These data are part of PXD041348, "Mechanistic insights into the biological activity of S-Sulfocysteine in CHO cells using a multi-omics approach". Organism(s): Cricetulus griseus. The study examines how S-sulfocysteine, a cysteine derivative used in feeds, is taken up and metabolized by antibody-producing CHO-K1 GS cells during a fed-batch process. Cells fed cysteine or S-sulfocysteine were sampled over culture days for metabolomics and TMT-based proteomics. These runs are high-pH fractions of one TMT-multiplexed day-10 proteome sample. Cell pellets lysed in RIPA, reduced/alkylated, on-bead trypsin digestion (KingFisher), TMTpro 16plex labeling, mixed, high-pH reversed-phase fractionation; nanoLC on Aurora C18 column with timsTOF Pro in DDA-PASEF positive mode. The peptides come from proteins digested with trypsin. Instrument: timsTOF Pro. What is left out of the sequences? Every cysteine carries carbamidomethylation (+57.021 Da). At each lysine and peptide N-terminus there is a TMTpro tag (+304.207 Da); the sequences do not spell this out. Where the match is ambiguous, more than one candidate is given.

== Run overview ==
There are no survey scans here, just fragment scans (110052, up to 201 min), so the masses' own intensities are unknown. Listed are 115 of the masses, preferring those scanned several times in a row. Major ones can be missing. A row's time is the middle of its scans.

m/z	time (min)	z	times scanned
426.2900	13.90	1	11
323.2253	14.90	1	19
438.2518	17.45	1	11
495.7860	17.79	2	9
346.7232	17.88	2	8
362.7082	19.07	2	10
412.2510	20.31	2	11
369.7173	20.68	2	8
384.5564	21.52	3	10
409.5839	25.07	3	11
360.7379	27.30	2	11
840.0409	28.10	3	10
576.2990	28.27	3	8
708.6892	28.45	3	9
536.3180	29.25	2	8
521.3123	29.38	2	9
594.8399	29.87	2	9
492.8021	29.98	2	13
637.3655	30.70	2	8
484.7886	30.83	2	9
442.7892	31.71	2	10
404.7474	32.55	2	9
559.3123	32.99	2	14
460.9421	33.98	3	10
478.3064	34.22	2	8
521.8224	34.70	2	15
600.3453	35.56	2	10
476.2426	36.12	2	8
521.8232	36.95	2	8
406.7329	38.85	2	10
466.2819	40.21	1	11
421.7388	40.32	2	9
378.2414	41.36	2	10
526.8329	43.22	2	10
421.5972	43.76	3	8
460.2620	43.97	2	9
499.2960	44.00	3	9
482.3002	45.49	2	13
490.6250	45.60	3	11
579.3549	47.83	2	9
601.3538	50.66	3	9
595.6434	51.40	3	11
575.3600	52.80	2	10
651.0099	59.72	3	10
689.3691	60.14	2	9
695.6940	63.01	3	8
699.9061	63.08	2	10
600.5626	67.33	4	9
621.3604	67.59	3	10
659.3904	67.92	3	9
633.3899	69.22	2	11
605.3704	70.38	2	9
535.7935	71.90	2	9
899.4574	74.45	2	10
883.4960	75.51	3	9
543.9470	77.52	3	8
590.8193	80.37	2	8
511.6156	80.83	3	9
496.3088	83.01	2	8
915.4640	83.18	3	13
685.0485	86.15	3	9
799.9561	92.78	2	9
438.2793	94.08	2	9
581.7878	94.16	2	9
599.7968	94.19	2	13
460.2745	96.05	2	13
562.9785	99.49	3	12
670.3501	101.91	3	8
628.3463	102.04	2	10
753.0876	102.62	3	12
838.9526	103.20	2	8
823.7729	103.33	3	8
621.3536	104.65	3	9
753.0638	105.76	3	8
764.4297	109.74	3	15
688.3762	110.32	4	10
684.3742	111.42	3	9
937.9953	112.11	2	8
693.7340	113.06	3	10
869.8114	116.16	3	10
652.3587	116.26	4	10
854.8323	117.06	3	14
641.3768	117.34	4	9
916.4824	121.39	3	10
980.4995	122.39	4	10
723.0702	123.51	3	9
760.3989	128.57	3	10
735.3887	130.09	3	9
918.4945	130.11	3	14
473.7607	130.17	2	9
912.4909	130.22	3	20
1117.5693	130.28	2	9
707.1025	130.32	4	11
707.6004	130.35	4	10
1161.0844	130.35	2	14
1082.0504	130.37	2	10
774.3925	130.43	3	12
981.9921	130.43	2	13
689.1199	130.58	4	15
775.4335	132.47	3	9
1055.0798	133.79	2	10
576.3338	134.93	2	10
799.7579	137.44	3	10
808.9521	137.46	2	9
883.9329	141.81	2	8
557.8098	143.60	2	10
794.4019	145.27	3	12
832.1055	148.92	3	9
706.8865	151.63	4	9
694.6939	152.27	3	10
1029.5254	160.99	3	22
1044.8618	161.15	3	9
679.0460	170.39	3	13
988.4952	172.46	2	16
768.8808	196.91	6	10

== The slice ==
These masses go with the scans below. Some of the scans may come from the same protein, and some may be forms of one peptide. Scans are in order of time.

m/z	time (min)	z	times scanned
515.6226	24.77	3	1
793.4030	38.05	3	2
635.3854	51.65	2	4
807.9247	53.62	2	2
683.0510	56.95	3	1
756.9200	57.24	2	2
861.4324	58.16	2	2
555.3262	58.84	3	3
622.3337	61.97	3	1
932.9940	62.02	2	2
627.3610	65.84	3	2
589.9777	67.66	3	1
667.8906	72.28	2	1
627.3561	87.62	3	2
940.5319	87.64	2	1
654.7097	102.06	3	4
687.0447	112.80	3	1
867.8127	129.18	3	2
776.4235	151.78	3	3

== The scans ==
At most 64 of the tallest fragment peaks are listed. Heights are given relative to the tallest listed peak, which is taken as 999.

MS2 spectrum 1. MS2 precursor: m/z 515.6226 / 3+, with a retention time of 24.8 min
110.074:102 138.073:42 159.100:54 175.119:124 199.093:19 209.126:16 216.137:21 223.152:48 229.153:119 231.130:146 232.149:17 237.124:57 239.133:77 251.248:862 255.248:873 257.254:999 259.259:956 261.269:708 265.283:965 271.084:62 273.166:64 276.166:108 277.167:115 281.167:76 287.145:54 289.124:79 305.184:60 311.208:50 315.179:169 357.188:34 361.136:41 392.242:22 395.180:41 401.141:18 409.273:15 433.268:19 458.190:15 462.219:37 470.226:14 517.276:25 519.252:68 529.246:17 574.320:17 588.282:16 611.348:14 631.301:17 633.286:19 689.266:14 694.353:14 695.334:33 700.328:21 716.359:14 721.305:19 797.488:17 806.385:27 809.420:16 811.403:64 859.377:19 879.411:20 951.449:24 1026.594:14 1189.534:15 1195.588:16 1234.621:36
Marked peaks: 175.119 [y1], 276.166 [y2], 519.252 [y4], 721.305 [y6], 392.242 [b1], 1026.594 [b4]
Best match: SKSDQDTR 70%
From: Eukaryotic translation initiation factor 4B (Eif4b, G3IH96), if the peptide is right

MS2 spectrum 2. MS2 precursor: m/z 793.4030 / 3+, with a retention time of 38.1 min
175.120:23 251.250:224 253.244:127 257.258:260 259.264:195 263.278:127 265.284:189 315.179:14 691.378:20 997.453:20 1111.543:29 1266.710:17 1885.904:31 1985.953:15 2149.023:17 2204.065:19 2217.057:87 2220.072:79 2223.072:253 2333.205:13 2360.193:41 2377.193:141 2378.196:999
Marked peaks: 175.120 [y1], 997.453 [y10], 1885.904 [y15], 1266.710 [b6], 691.378 [b7(2+)], 2204.065 [b16], 2378.196 [precursor]
Best match: STPKEDDSSASTSQSSR 90%
From: Eukaryotic translation initiation factor 4B (Eif4b, G3IH96)

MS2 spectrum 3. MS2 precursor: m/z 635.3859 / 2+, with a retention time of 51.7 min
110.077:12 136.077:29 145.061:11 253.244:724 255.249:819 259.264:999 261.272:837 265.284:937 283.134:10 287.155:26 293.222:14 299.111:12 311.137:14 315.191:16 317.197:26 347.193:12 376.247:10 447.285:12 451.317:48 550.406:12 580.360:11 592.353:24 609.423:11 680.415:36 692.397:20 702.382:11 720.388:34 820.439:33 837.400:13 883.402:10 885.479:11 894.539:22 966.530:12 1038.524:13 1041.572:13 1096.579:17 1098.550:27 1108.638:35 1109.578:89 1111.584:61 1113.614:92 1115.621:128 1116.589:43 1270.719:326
Marked peaks: 451.317 [y1], 894.539 [y6], 376.247 [b1], 447.285 [b2], 720.388 [b5], 702.382 [b5-18]
Best match: AASGEVK 90%
From: Isopentenyl-diphosphate Delta-isomerase 1 (Idi1, G3GR90)

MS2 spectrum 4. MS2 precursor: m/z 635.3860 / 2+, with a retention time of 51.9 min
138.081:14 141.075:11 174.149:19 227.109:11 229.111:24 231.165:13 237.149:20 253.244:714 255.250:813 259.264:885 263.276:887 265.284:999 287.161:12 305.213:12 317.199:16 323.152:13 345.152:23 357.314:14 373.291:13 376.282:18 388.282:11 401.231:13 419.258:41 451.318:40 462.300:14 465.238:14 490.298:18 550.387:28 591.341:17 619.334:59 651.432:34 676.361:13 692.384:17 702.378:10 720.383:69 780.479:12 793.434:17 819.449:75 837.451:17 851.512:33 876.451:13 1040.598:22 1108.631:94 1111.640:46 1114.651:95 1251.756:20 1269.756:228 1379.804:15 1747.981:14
Marked peaks: 451.318 [y1], 550.387 [y2], 591.341 [b4], 720.383 [b5], 819.449 [b6], 702.378 [b5-18], 692.384 [a5], 1269.756 [precursor], 305.213 [whole tag]
Best match: SAGAEVK 50%; or AASGEVK 10%
From: Transforming, acidic coiled-coil containing protein 1 (Tacc1, A0A8C2LAP1), if the peptide is right

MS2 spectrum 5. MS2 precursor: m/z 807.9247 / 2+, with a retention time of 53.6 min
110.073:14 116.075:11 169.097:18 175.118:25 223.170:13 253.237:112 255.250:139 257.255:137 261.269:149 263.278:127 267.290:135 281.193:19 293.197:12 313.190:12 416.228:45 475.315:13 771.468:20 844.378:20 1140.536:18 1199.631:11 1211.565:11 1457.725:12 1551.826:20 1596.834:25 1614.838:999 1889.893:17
Marked peaks: 175.118 [y1], 416.228 [y4], 844.378 [y8], 1140.536 [y11], 1211.565 [y12], 475.315 [b2], 771.468 [b5], 1199.631 [b9], 1614.838 [precursor]
Best match: VAPAQPSEDGPSR 90%
From: Eukaryotic translation initiation factor 4B (Eif4b, G3IH96)

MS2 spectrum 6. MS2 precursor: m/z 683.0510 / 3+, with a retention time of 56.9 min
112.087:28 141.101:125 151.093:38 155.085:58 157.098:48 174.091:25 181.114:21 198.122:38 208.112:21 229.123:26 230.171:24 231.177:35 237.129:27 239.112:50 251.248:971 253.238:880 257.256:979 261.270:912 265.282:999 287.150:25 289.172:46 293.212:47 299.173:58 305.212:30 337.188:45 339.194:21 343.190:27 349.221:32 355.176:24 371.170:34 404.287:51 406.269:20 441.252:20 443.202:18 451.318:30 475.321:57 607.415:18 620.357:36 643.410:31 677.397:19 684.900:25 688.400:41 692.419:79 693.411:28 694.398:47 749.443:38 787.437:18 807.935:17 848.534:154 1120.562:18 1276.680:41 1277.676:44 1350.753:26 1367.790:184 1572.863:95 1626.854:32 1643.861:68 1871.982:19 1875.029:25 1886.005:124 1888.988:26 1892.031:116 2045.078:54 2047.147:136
Relative to scan 5, this peptide measures about 432.30 Da heavier. The peaks in common include that scan's b2. Moved by the same mass: scan 5's y1 to 607.415 (y2 here), y4 to 848.534 (y5 here), y8 to 1276.680 (y9 here), y12 to 1643.861 (y13 here).
Marked peaks: 451.318 [y1], 607.415 [y2], 848.534 [y5], 1276.680 [y9], 1643.861 [y13], 404.287 [b1], 475.321 [b2], 643.410 [b4], 1626.854 [y13-17], 2047.147 [precursor], 112.087 [imm R-17], 305.212 [whole tag], 1277.676 [y9 M+1]
Best match: VAPAQPSEDGPSRK 90%
From: Eukaryotic translation initiation factor 4B (Eif4b, G3IH96)

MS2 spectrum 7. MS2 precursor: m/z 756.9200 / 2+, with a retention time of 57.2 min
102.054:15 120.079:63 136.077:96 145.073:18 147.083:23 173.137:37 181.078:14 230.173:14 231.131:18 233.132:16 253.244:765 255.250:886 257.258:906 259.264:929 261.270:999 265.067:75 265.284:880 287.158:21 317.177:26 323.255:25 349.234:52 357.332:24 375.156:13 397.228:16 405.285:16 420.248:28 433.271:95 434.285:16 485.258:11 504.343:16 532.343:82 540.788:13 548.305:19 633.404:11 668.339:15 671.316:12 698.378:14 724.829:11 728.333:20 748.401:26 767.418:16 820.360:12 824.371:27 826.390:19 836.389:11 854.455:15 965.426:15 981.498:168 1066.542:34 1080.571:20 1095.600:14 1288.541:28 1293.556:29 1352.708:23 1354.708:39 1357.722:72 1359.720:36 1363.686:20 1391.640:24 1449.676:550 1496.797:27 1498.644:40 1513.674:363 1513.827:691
Marked peaks: 698.378 [y3], 981.498 [y6], 1080.571 [y7], 540.788 [y7(2+)], 433.271 [b1], 532.343 [b2], 434.285 [y1-17], 405.285 [a1], 504.343 [a2], 748.401 [precursor-17(2+)], 102.054 [imm E]
Best match: QVPEGCSK 85%
From: NADH dehydrogenase [ubiquinone] flavoprotein 3, mitochondrial (Ndufv3, G3HLE5)

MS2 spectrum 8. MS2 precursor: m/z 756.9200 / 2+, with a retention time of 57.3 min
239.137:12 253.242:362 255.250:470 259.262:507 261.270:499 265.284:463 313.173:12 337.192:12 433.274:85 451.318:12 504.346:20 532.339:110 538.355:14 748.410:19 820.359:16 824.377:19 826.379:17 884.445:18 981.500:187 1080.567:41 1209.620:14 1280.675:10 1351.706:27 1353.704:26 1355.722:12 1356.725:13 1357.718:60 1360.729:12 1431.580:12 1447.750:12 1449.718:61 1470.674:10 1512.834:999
Same precursor as scan 7 and at about the same time. Recurring here: scan 7's b1, b2, y6 and y7.
Marked peaks: 451.318 [y1], 538.355 [y2], 884.445 [y5], 981.500 [y6], 1080.567 [y7], 433.274 [b1], 532.339 [b2], 504.346 [a2], 748.410 [precursor-17(2+)], 1512.834 [precursor]
Best match: QVPEGCSK 90%
From: NADH dehydrogenase [ubiquinone] flavoprotein 3, mitochondrial (Ndufv3, G3HLE5)

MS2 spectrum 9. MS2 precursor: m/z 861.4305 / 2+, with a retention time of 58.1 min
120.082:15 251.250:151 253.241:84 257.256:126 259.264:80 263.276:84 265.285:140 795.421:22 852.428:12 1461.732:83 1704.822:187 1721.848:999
Marked peaks: 795.421 [b5], 1461.732 [b12], 852.428 [precursor-18(2+)], 1721.848 [precursor], 120.082 [imm F]
Best match: GQTGFPSRGPGDGAN 60%
From: Eukaryotic translation initiation factor 4B (Eif4b, G3IH96), if the peptide is right

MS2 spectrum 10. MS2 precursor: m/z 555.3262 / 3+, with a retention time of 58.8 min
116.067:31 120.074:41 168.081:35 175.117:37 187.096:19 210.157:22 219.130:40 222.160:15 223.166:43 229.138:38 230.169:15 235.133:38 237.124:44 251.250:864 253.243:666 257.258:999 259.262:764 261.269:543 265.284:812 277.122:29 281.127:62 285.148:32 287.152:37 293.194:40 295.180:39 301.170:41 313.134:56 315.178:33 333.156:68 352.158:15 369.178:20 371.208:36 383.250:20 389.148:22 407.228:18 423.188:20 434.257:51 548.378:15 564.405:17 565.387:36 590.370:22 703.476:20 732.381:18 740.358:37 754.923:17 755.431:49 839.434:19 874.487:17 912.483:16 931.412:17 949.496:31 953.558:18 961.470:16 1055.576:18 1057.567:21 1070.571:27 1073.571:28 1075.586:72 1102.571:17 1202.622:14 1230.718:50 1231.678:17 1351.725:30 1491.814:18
Marked peaks: 564.405 [y2], 1230.718 [y8], 434.257 [b1], 732.381 [b4], 703.476 [y3-17]
Best match: EPSNPDRLK 90%
From: Eukaryotic translation initiation factor 4B (Eif4b, G3IH96)

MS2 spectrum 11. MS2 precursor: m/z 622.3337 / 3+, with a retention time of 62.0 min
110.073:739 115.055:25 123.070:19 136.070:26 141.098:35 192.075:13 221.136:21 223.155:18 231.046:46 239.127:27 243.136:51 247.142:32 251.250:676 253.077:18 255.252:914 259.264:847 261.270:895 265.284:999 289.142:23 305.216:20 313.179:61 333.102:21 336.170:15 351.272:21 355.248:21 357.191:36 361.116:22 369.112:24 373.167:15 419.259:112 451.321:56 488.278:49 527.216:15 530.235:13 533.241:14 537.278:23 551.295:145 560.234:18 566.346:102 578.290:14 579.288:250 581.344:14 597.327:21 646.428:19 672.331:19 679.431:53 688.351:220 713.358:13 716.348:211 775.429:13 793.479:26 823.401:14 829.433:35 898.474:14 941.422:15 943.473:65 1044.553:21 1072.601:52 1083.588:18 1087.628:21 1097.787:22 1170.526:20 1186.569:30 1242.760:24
Marked peaks: 451.321 [y1], 566.346 [y2], 679.431 [y3], 793.479 [y4], 419.259 [b1], 579.288 [b2], 716.348 [b3], 829.433 [b4], 943.473 [b5], 1186.569 [b7], 551.295 [a2], 688.351 [a3], 110.073 [imm H], 305.216 [whole tag]
Best match: NCHLNENIDK 99%
From: Isopentenyl-diphosphate Delta-isomerase 1 (Idi1, G3GR90)

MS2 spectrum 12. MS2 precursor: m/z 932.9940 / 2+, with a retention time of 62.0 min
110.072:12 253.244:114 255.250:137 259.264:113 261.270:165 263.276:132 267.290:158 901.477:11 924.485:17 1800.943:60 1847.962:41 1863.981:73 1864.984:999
Marked peaks: 924.485 [precursor-17(2+)], 1864.984 [precursor], 110.072 [imm H]
Best match: NCHLNENIDK 60%
From: Isopentenyl-diphosphate Delta-isomerase 1 (Idi1, G3GR90), if the peptide is right

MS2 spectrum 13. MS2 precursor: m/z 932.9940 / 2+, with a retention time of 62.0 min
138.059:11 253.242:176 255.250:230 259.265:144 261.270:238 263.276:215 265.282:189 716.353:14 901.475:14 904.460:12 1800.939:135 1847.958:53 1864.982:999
Marked peaks: 716.353 [b3], 1864.982 [precursor]
Best match: NCHLNENIDK 60%
From: Isopentenyl-diphosphate Delta-isomerase 1 (Idi1, G3GR90), if the peptide is right

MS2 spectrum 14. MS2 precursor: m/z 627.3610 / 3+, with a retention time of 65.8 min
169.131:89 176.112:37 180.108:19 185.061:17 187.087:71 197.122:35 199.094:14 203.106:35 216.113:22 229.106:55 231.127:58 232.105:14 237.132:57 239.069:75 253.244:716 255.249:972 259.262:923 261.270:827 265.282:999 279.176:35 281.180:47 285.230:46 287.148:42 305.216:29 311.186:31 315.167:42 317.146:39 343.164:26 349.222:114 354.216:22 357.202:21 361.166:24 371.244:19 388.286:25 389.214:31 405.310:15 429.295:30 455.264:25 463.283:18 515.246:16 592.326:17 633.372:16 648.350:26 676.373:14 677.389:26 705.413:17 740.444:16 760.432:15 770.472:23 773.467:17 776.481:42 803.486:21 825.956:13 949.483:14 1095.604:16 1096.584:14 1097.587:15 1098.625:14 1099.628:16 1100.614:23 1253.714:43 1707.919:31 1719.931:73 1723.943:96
Marked peaks: 371.244 [y3], 592.326 [b3], 705.413 [b4], 949.483 [b6], 354.216 [y3-17], 463.283 [a2], 305.216 [whole tag]
Best match: GETLEDQKPVR 90%
From: NADH dehydrogenase [ubiquinone] flavoprotein 3, mitochondrial (Ndufv3, G3HLE5)

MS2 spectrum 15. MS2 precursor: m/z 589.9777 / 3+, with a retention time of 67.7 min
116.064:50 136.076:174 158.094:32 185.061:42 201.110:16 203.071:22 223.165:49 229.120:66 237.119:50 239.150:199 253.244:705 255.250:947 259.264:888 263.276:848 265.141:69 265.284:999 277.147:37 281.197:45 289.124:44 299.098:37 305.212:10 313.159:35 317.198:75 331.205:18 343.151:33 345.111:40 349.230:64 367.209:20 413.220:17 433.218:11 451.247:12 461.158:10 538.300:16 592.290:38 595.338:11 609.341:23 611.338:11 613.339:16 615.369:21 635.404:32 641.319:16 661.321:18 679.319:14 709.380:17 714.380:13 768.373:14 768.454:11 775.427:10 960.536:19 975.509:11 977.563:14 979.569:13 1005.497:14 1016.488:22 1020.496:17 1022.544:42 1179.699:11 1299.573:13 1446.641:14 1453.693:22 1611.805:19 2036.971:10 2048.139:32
Marked peaks: 592.290 [b3], 679.319 [b4], 158.094 [y1-17], 661.321 [b4-18], 136.076 [imm Y], 305.212 [whole tag]
Best match: GDDSFGDKYR 60%
From: Eukaryotic translation initiation factor 4B (Eif4b, G3IH96), if the peptide is right

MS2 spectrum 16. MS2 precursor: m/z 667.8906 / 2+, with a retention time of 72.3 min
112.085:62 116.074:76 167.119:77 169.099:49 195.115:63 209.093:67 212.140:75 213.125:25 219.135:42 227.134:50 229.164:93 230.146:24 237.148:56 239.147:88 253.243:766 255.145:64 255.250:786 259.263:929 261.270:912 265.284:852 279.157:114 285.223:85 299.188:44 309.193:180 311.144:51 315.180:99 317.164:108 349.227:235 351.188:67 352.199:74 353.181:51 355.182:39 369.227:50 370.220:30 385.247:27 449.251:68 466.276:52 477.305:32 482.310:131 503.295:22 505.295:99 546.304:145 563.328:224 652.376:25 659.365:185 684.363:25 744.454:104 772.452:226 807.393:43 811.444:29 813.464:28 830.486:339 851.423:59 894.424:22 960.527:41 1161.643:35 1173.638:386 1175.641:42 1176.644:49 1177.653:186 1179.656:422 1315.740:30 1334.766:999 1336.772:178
Marked peaks: 369.227 [y3], 466.276 [y4], 563.328 [y5], 830.486 [y8], 505.295 [b2], 659.365 [b4], 772.452 [b5], 255.145 [y2-17], 352.199 [y3-17], 449.251 [y4-17], 546.304 [y5-17], 813.464 [y8-17], 477.305 [a2], 744.454 [a5], 1334.766 [precursor], 112.085 [imm R-17]
Best match: AEPGIPPPPR 90%
From: Epidermal growth factor receptor kinase substrate 8 (H671_8g19417, A0A061I028)

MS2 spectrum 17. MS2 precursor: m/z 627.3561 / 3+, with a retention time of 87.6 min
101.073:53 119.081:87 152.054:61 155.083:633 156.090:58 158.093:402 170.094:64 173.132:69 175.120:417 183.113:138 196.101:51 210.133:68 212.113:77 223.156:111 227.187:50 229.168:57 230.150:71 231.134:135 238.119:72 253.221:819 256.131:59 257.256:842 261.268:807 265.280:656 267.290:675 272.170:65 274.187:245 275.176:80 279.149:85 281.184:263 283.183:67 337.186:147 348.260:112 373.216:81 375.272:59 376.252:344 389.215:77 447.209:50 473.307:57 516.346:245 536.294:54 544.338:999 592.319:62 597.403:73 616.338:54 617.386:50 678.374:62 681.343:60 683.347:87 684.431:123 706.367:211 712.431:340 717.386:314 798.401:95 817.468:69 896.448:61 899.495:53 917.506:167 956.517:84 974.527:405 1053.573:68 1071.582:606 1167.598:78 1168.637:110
Marked peaks: 175.120 [y1], 274.187 [y2], 389.215 [y3], 616.338 [y5], 717.386 [y6], 917.506 [y8], 974.527 [y9], 1071.582 [y10], 536.294 [y10(2+)], 1168.637 [y11], 376.252 [b1], 473.307 [b2], 544.338 [b3], 712.431 [b5], 158.093 [y1-17], 899.495 [y8-18], 956.517 [y9-18], 1053.573 [y10-18], 348.260 [a1], 516.346 [a3], 155.083 [PG internal], 238.119 [PGT-18 internal], 256.131 [PGT internal], 337.186 [PAPA internal]
Best match: APAPAPPGTVTQVDVR 99%
From: Epidermal growth factor receptor kinase substrate 8 (H671_8g19417, A0A061I028)

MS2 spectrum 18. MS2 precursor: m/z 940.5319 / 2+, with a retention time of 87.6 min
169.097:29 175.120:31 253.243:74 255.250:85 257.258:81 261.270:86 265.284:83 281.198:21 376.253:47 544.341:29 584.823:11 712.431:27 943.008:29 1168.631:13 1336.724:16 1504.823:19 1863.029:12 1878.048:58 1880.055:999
Same neutral mass as scan 17, in a different charge state and at about the same time. Shared peaks include that scan's b1, b3, b5, y1 and y11.
Marked peaks: 175.120 [y1], 1168.631 [y11], 584.823 [y11(2+)], 1336.724 [y13], 1504.823 [y15], 376.253 [b1], 544.341 [b3], 712.431 [b5], 1880.055 [precursor]
Best match: APAPAPPGTVTQVDVR 90%
From: Epidermal growth factor receptor kinase substrate 8 (H671_8g19417, A0A061I028)

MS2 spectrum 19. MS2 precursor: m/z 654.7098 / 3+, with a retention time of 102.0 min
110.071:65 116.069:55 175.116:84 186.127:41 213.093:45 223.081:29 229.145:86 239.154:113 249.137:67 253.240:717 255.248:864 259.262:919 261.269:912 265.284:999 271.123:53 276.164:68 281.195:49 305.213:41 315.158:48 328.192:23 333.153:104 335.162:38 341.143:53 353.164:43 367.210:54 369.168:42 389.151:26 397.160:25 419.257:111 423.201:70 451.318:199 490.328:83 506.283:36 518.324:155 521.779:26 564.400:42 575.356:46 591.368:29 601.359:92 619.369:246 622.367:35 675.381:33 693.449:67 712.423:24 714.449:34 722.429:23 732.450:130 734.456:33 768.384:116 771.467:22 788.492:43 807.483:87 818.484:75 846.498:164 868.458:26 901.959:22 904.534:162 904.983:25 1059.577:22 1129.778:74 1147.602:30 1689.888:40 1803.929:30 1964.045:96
Marked peaks: 451.318 [y1], 564.400 [y2], 693.449 [y3], 807.483 [y4], 904.534 [y5], 419.257 [b1], 518.324 [b2], 619.369 [b3], 732.450 [b4], 846.498 [b5], 601.359 [b3-18], 714.449 [b4-18], 490.328 [a2], 591.368 [a3], 305.213 [whole tag]
Best match: NVTLNPDPNEIK 99%
From: Isopentenyl-diphosphate Delta-isomerase 1 (Idi1, G3GR90)

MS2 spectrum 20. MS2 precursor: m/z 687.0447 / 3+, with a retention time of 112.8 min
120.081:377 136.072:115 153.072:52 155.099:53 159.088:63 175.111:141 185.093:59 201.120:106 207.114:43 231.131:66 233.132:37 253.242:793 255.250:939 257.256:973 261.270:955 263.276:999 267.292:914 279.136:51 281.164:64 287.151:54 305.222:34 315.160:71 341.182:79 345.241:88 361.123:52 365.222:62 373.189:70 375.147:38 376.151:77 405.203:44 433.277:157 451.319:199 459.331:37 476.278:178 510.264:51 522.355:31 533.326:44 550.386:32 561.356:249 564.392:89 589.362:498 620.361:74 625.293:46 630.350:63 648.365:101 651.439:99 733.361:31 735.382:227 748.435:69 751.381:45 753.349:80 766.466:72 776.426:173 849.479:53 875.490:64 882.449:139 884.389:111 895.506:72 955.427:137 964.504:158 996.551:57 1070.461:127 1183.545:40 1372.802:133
Marked peaks: 451.319 [y1], 651.439 [y3], 766.466 [y4], 895.506 [y5], 996.551 [y6], 476.278 [b2], 589.362 [b3], 849.479 [b5], 964.504 [b6]
Best match: GNLPYDVTEDSIK 90%
From: Eukaryotic translation initiation factor 4B (Eif4b, G3IH96)

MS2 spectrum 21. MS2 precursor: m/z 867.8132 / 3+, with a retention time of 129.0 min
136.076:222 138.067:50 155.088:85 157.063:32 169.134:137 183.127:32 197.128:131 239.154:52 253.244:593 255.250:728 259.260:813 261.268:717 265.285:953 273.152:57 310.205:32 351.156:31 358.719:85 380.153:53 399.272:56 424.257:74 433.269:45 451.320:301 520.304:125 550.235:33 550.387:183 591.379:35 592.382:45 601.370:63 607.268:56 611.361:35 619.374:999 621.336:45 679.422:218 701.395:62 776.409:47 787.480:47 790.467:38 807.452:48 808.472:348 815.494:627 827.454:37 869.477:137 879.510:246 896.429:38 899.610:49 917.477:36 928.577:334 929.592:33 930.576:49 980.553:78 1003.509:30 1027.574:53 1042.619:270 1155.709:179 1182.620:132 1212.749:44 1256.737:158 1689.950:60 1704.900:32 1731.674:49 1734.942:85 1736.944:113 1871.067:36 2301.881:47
Marked peaks: 451.320 [y1], 550.387 [y2], 679.422 [y3], 808.472 [y4], 879.510 [y5], 980.553 [y6], 1182.620 [y8], 433.269 [b1], 520.304 [b2], 619.374 [b3], 815.494 [b5], 928.577 [b6], 1042.619 [b7], 1155.709 [b8], 1256.737 [b9], 790.467 [y4-18], 601.370 [b3-18], 1704.900 [b13-18], 591.379 [a3], 169.134 [VP-28 internal], 197.128 [VP internal], 424.257 [PVIN internal], 136.076 [imm Y]
Best match: QSVPVINITYDSTAEEVK 99%
From: Epidermal growth factor receptor kinase substrate 8 (H671_8g19417, A0A061I028)

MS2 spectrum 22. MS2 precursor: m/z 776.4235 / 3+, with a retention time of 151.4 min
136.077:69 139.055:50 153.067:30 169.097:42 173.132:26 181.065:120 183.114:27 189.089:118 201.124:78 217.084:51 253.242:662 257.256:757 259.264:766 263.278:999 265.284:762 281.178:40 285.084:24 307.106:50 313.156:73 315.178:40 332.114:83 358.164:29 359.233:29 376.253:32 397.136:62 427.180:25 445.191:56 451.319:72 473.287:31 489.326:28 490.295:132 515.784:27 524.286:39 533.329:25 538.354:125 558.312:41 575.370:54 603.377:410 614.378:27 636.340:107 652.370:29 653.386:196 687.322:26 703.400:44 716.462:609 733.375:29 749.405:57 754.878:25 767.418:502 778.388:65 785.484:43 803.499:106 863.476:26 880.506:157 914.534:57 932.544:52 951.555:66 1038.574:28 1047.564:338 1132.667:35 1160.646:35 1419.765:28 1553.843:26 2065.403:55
Marked peaks: 451.319 [y1], 538.354 [y2], 653.386 [y3], 767.418 [y4], 880.506 [y5], 951.555 [y6], 1038.574 [y7], 376.253 [b1], 490.295 [b2], 603.377 [b3], 716.462 [b4], 803.499 [b5], 932.544 [b6], 1047.564 [b7], 1160.646 [b8], 749.405 [y4-18], 863.476 [y5-17], 785.484 [b5-18], 914.534 [b6-18], 358.164 [EDI internal], 445.191 [ISED internal]
Best match: ANLISEDIESAINDSK 99%
From: Epidermal growth factor receptor kinase substrate 8 (H671_8g19417, A0A061I028)

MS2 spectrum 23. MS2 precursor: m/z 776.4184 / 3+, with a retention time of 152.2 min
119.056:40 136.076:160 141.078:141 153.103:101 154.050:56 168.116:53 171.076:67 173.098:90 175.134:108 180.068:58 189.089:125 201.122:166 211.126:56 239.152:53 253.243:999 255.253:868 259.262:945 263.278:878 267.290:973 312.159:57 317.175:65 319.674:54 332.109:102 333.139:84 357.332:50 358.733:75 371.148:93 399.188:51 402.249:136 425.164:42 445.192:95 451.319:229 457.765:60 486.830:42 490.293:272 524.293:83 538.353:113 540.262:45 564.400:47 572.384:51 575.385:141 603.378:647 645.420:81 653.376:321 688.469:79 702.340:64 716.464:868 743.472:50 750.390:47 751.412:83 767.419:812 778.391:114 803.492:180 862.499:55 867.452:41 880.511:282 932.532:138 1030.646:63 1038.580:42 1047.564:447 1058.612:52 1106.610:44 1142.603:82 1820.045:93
Same precursor as scan 22. Shared peaks include scan 22's b6, b7, y1, y2, y3, y4, y5 and y7.
Marked peaks: 451.319 [y1], 538.353 [y2], 653.376 [y3], 767.419 [y4], 880.511 [y5], 1038.580 [y7], 490.293 [b2], 603.378 [b3], 716.464 [b4], 803.492 [b5], 932.532 [b6], 1047.564 [b7], 750.390 [y4-17], 862.499 [y5-18], 575.385 [a3], 688.469 [a4], 332.109 [SED internal], 445.192 [ISED internal]
Best match: ANLISEDIESAINDSK 90%
From: Epidermal growth factor receptor kinase substrate 8 (H671_8g19417, A0A061I028)

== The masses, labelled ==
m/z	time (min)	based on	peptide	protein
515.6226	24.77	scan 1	SKSDQDTR (uncertain)	Eif4b, if the peptide is right
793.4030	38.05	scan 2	STPKEDDSSASTSQSSR	Eif4b
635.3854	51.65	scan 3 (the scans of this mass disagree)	AASGEVK	Idi1
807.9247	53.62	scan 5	VAPAQPSEDGPSR	Eif4b
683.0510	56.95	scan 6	VAPAQPSEDGPSRK	Eif4b
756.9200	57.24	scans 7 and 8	QVPEGCSK	Ndufv3
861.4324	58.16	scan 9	GQTGFPSRGPGDGAN (uncertain)	Eif4b, if the peptide is right
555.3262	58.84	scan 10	EPSNPDRLK	Eif4b
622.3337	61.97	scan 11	NCHLNENIDK	Idi1
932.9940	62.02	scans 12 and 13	NCHLNENIDK (uncertain)	Idi1, if the peptide is right
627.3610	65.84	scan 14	GETLEDQKPVR	Ndufv3
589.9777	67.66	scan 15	GDDSFGDKYR (uncertain)	Eif4b, if the peptide is right
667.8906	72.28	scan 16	AEPGIPPPPR	Epidermal growth factor receptor kinase substrate 8 (A0A061I028)
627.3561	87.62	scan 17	APAPAPPGTVTQVDVR	Epidermal growth factor receptor kinase substrate 8 (A0A061I028)
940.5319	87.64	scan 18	APAPAPPGTVTQVDVR	Epidermal growth factor receptor kinase substrate 8 (A0A061I028)
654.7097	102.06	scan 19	NVTLNPDPNEIK	Idi1
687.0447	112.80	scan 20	GNLPYDVTEDSIK	Eif4b
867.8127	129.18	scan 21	QSVPVINITYDSTAEEVK	Epidermal growth factor receptor kinase substrate 8 (A0A061I028)
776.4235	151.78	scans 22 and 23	ANLISEDIESAINDSK	Epidermal growth factor receptor kinase substrate 8 (A0A061I028)

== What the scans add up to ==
- Scans 2, 5, 6, 10 and 20: 5 peptides of Eukaryotic translation initiation factor 4B (Eif4b, G3IH96). These scans cover residues 101-113, 129-137, 340-356 and 517-530 of its 616 residues. Scans 1, 9 and 15 may belong here too.
- Scans 3, 11 and 19: 3 peptides of Isopentenyl-diphosphate Delta-isomerase 1 (Idi1, G3GR90). These scans cover residues 96-105, 216-227 and 244-250 of its 285 residues. Scans 12 and 13 may belong here too.
- Scans 7, 8 and 14: 2 peptides of NADH dehydrogenase [ubiquinone] flavoprotein 3, mitochondrial (Ndufv3, G3HLE5). These scans cover residues 353-360 and 363-373 of its 472 residues.
- Scans 16, 17, 18, 21, 22 and 23: 4 peptides of Epidermal growth factor receptor kinase substrate 8 (H671_8g19417, A0A061I028). These scans cover residues 175-190, 207-232 and 715-732 of its 823 residues.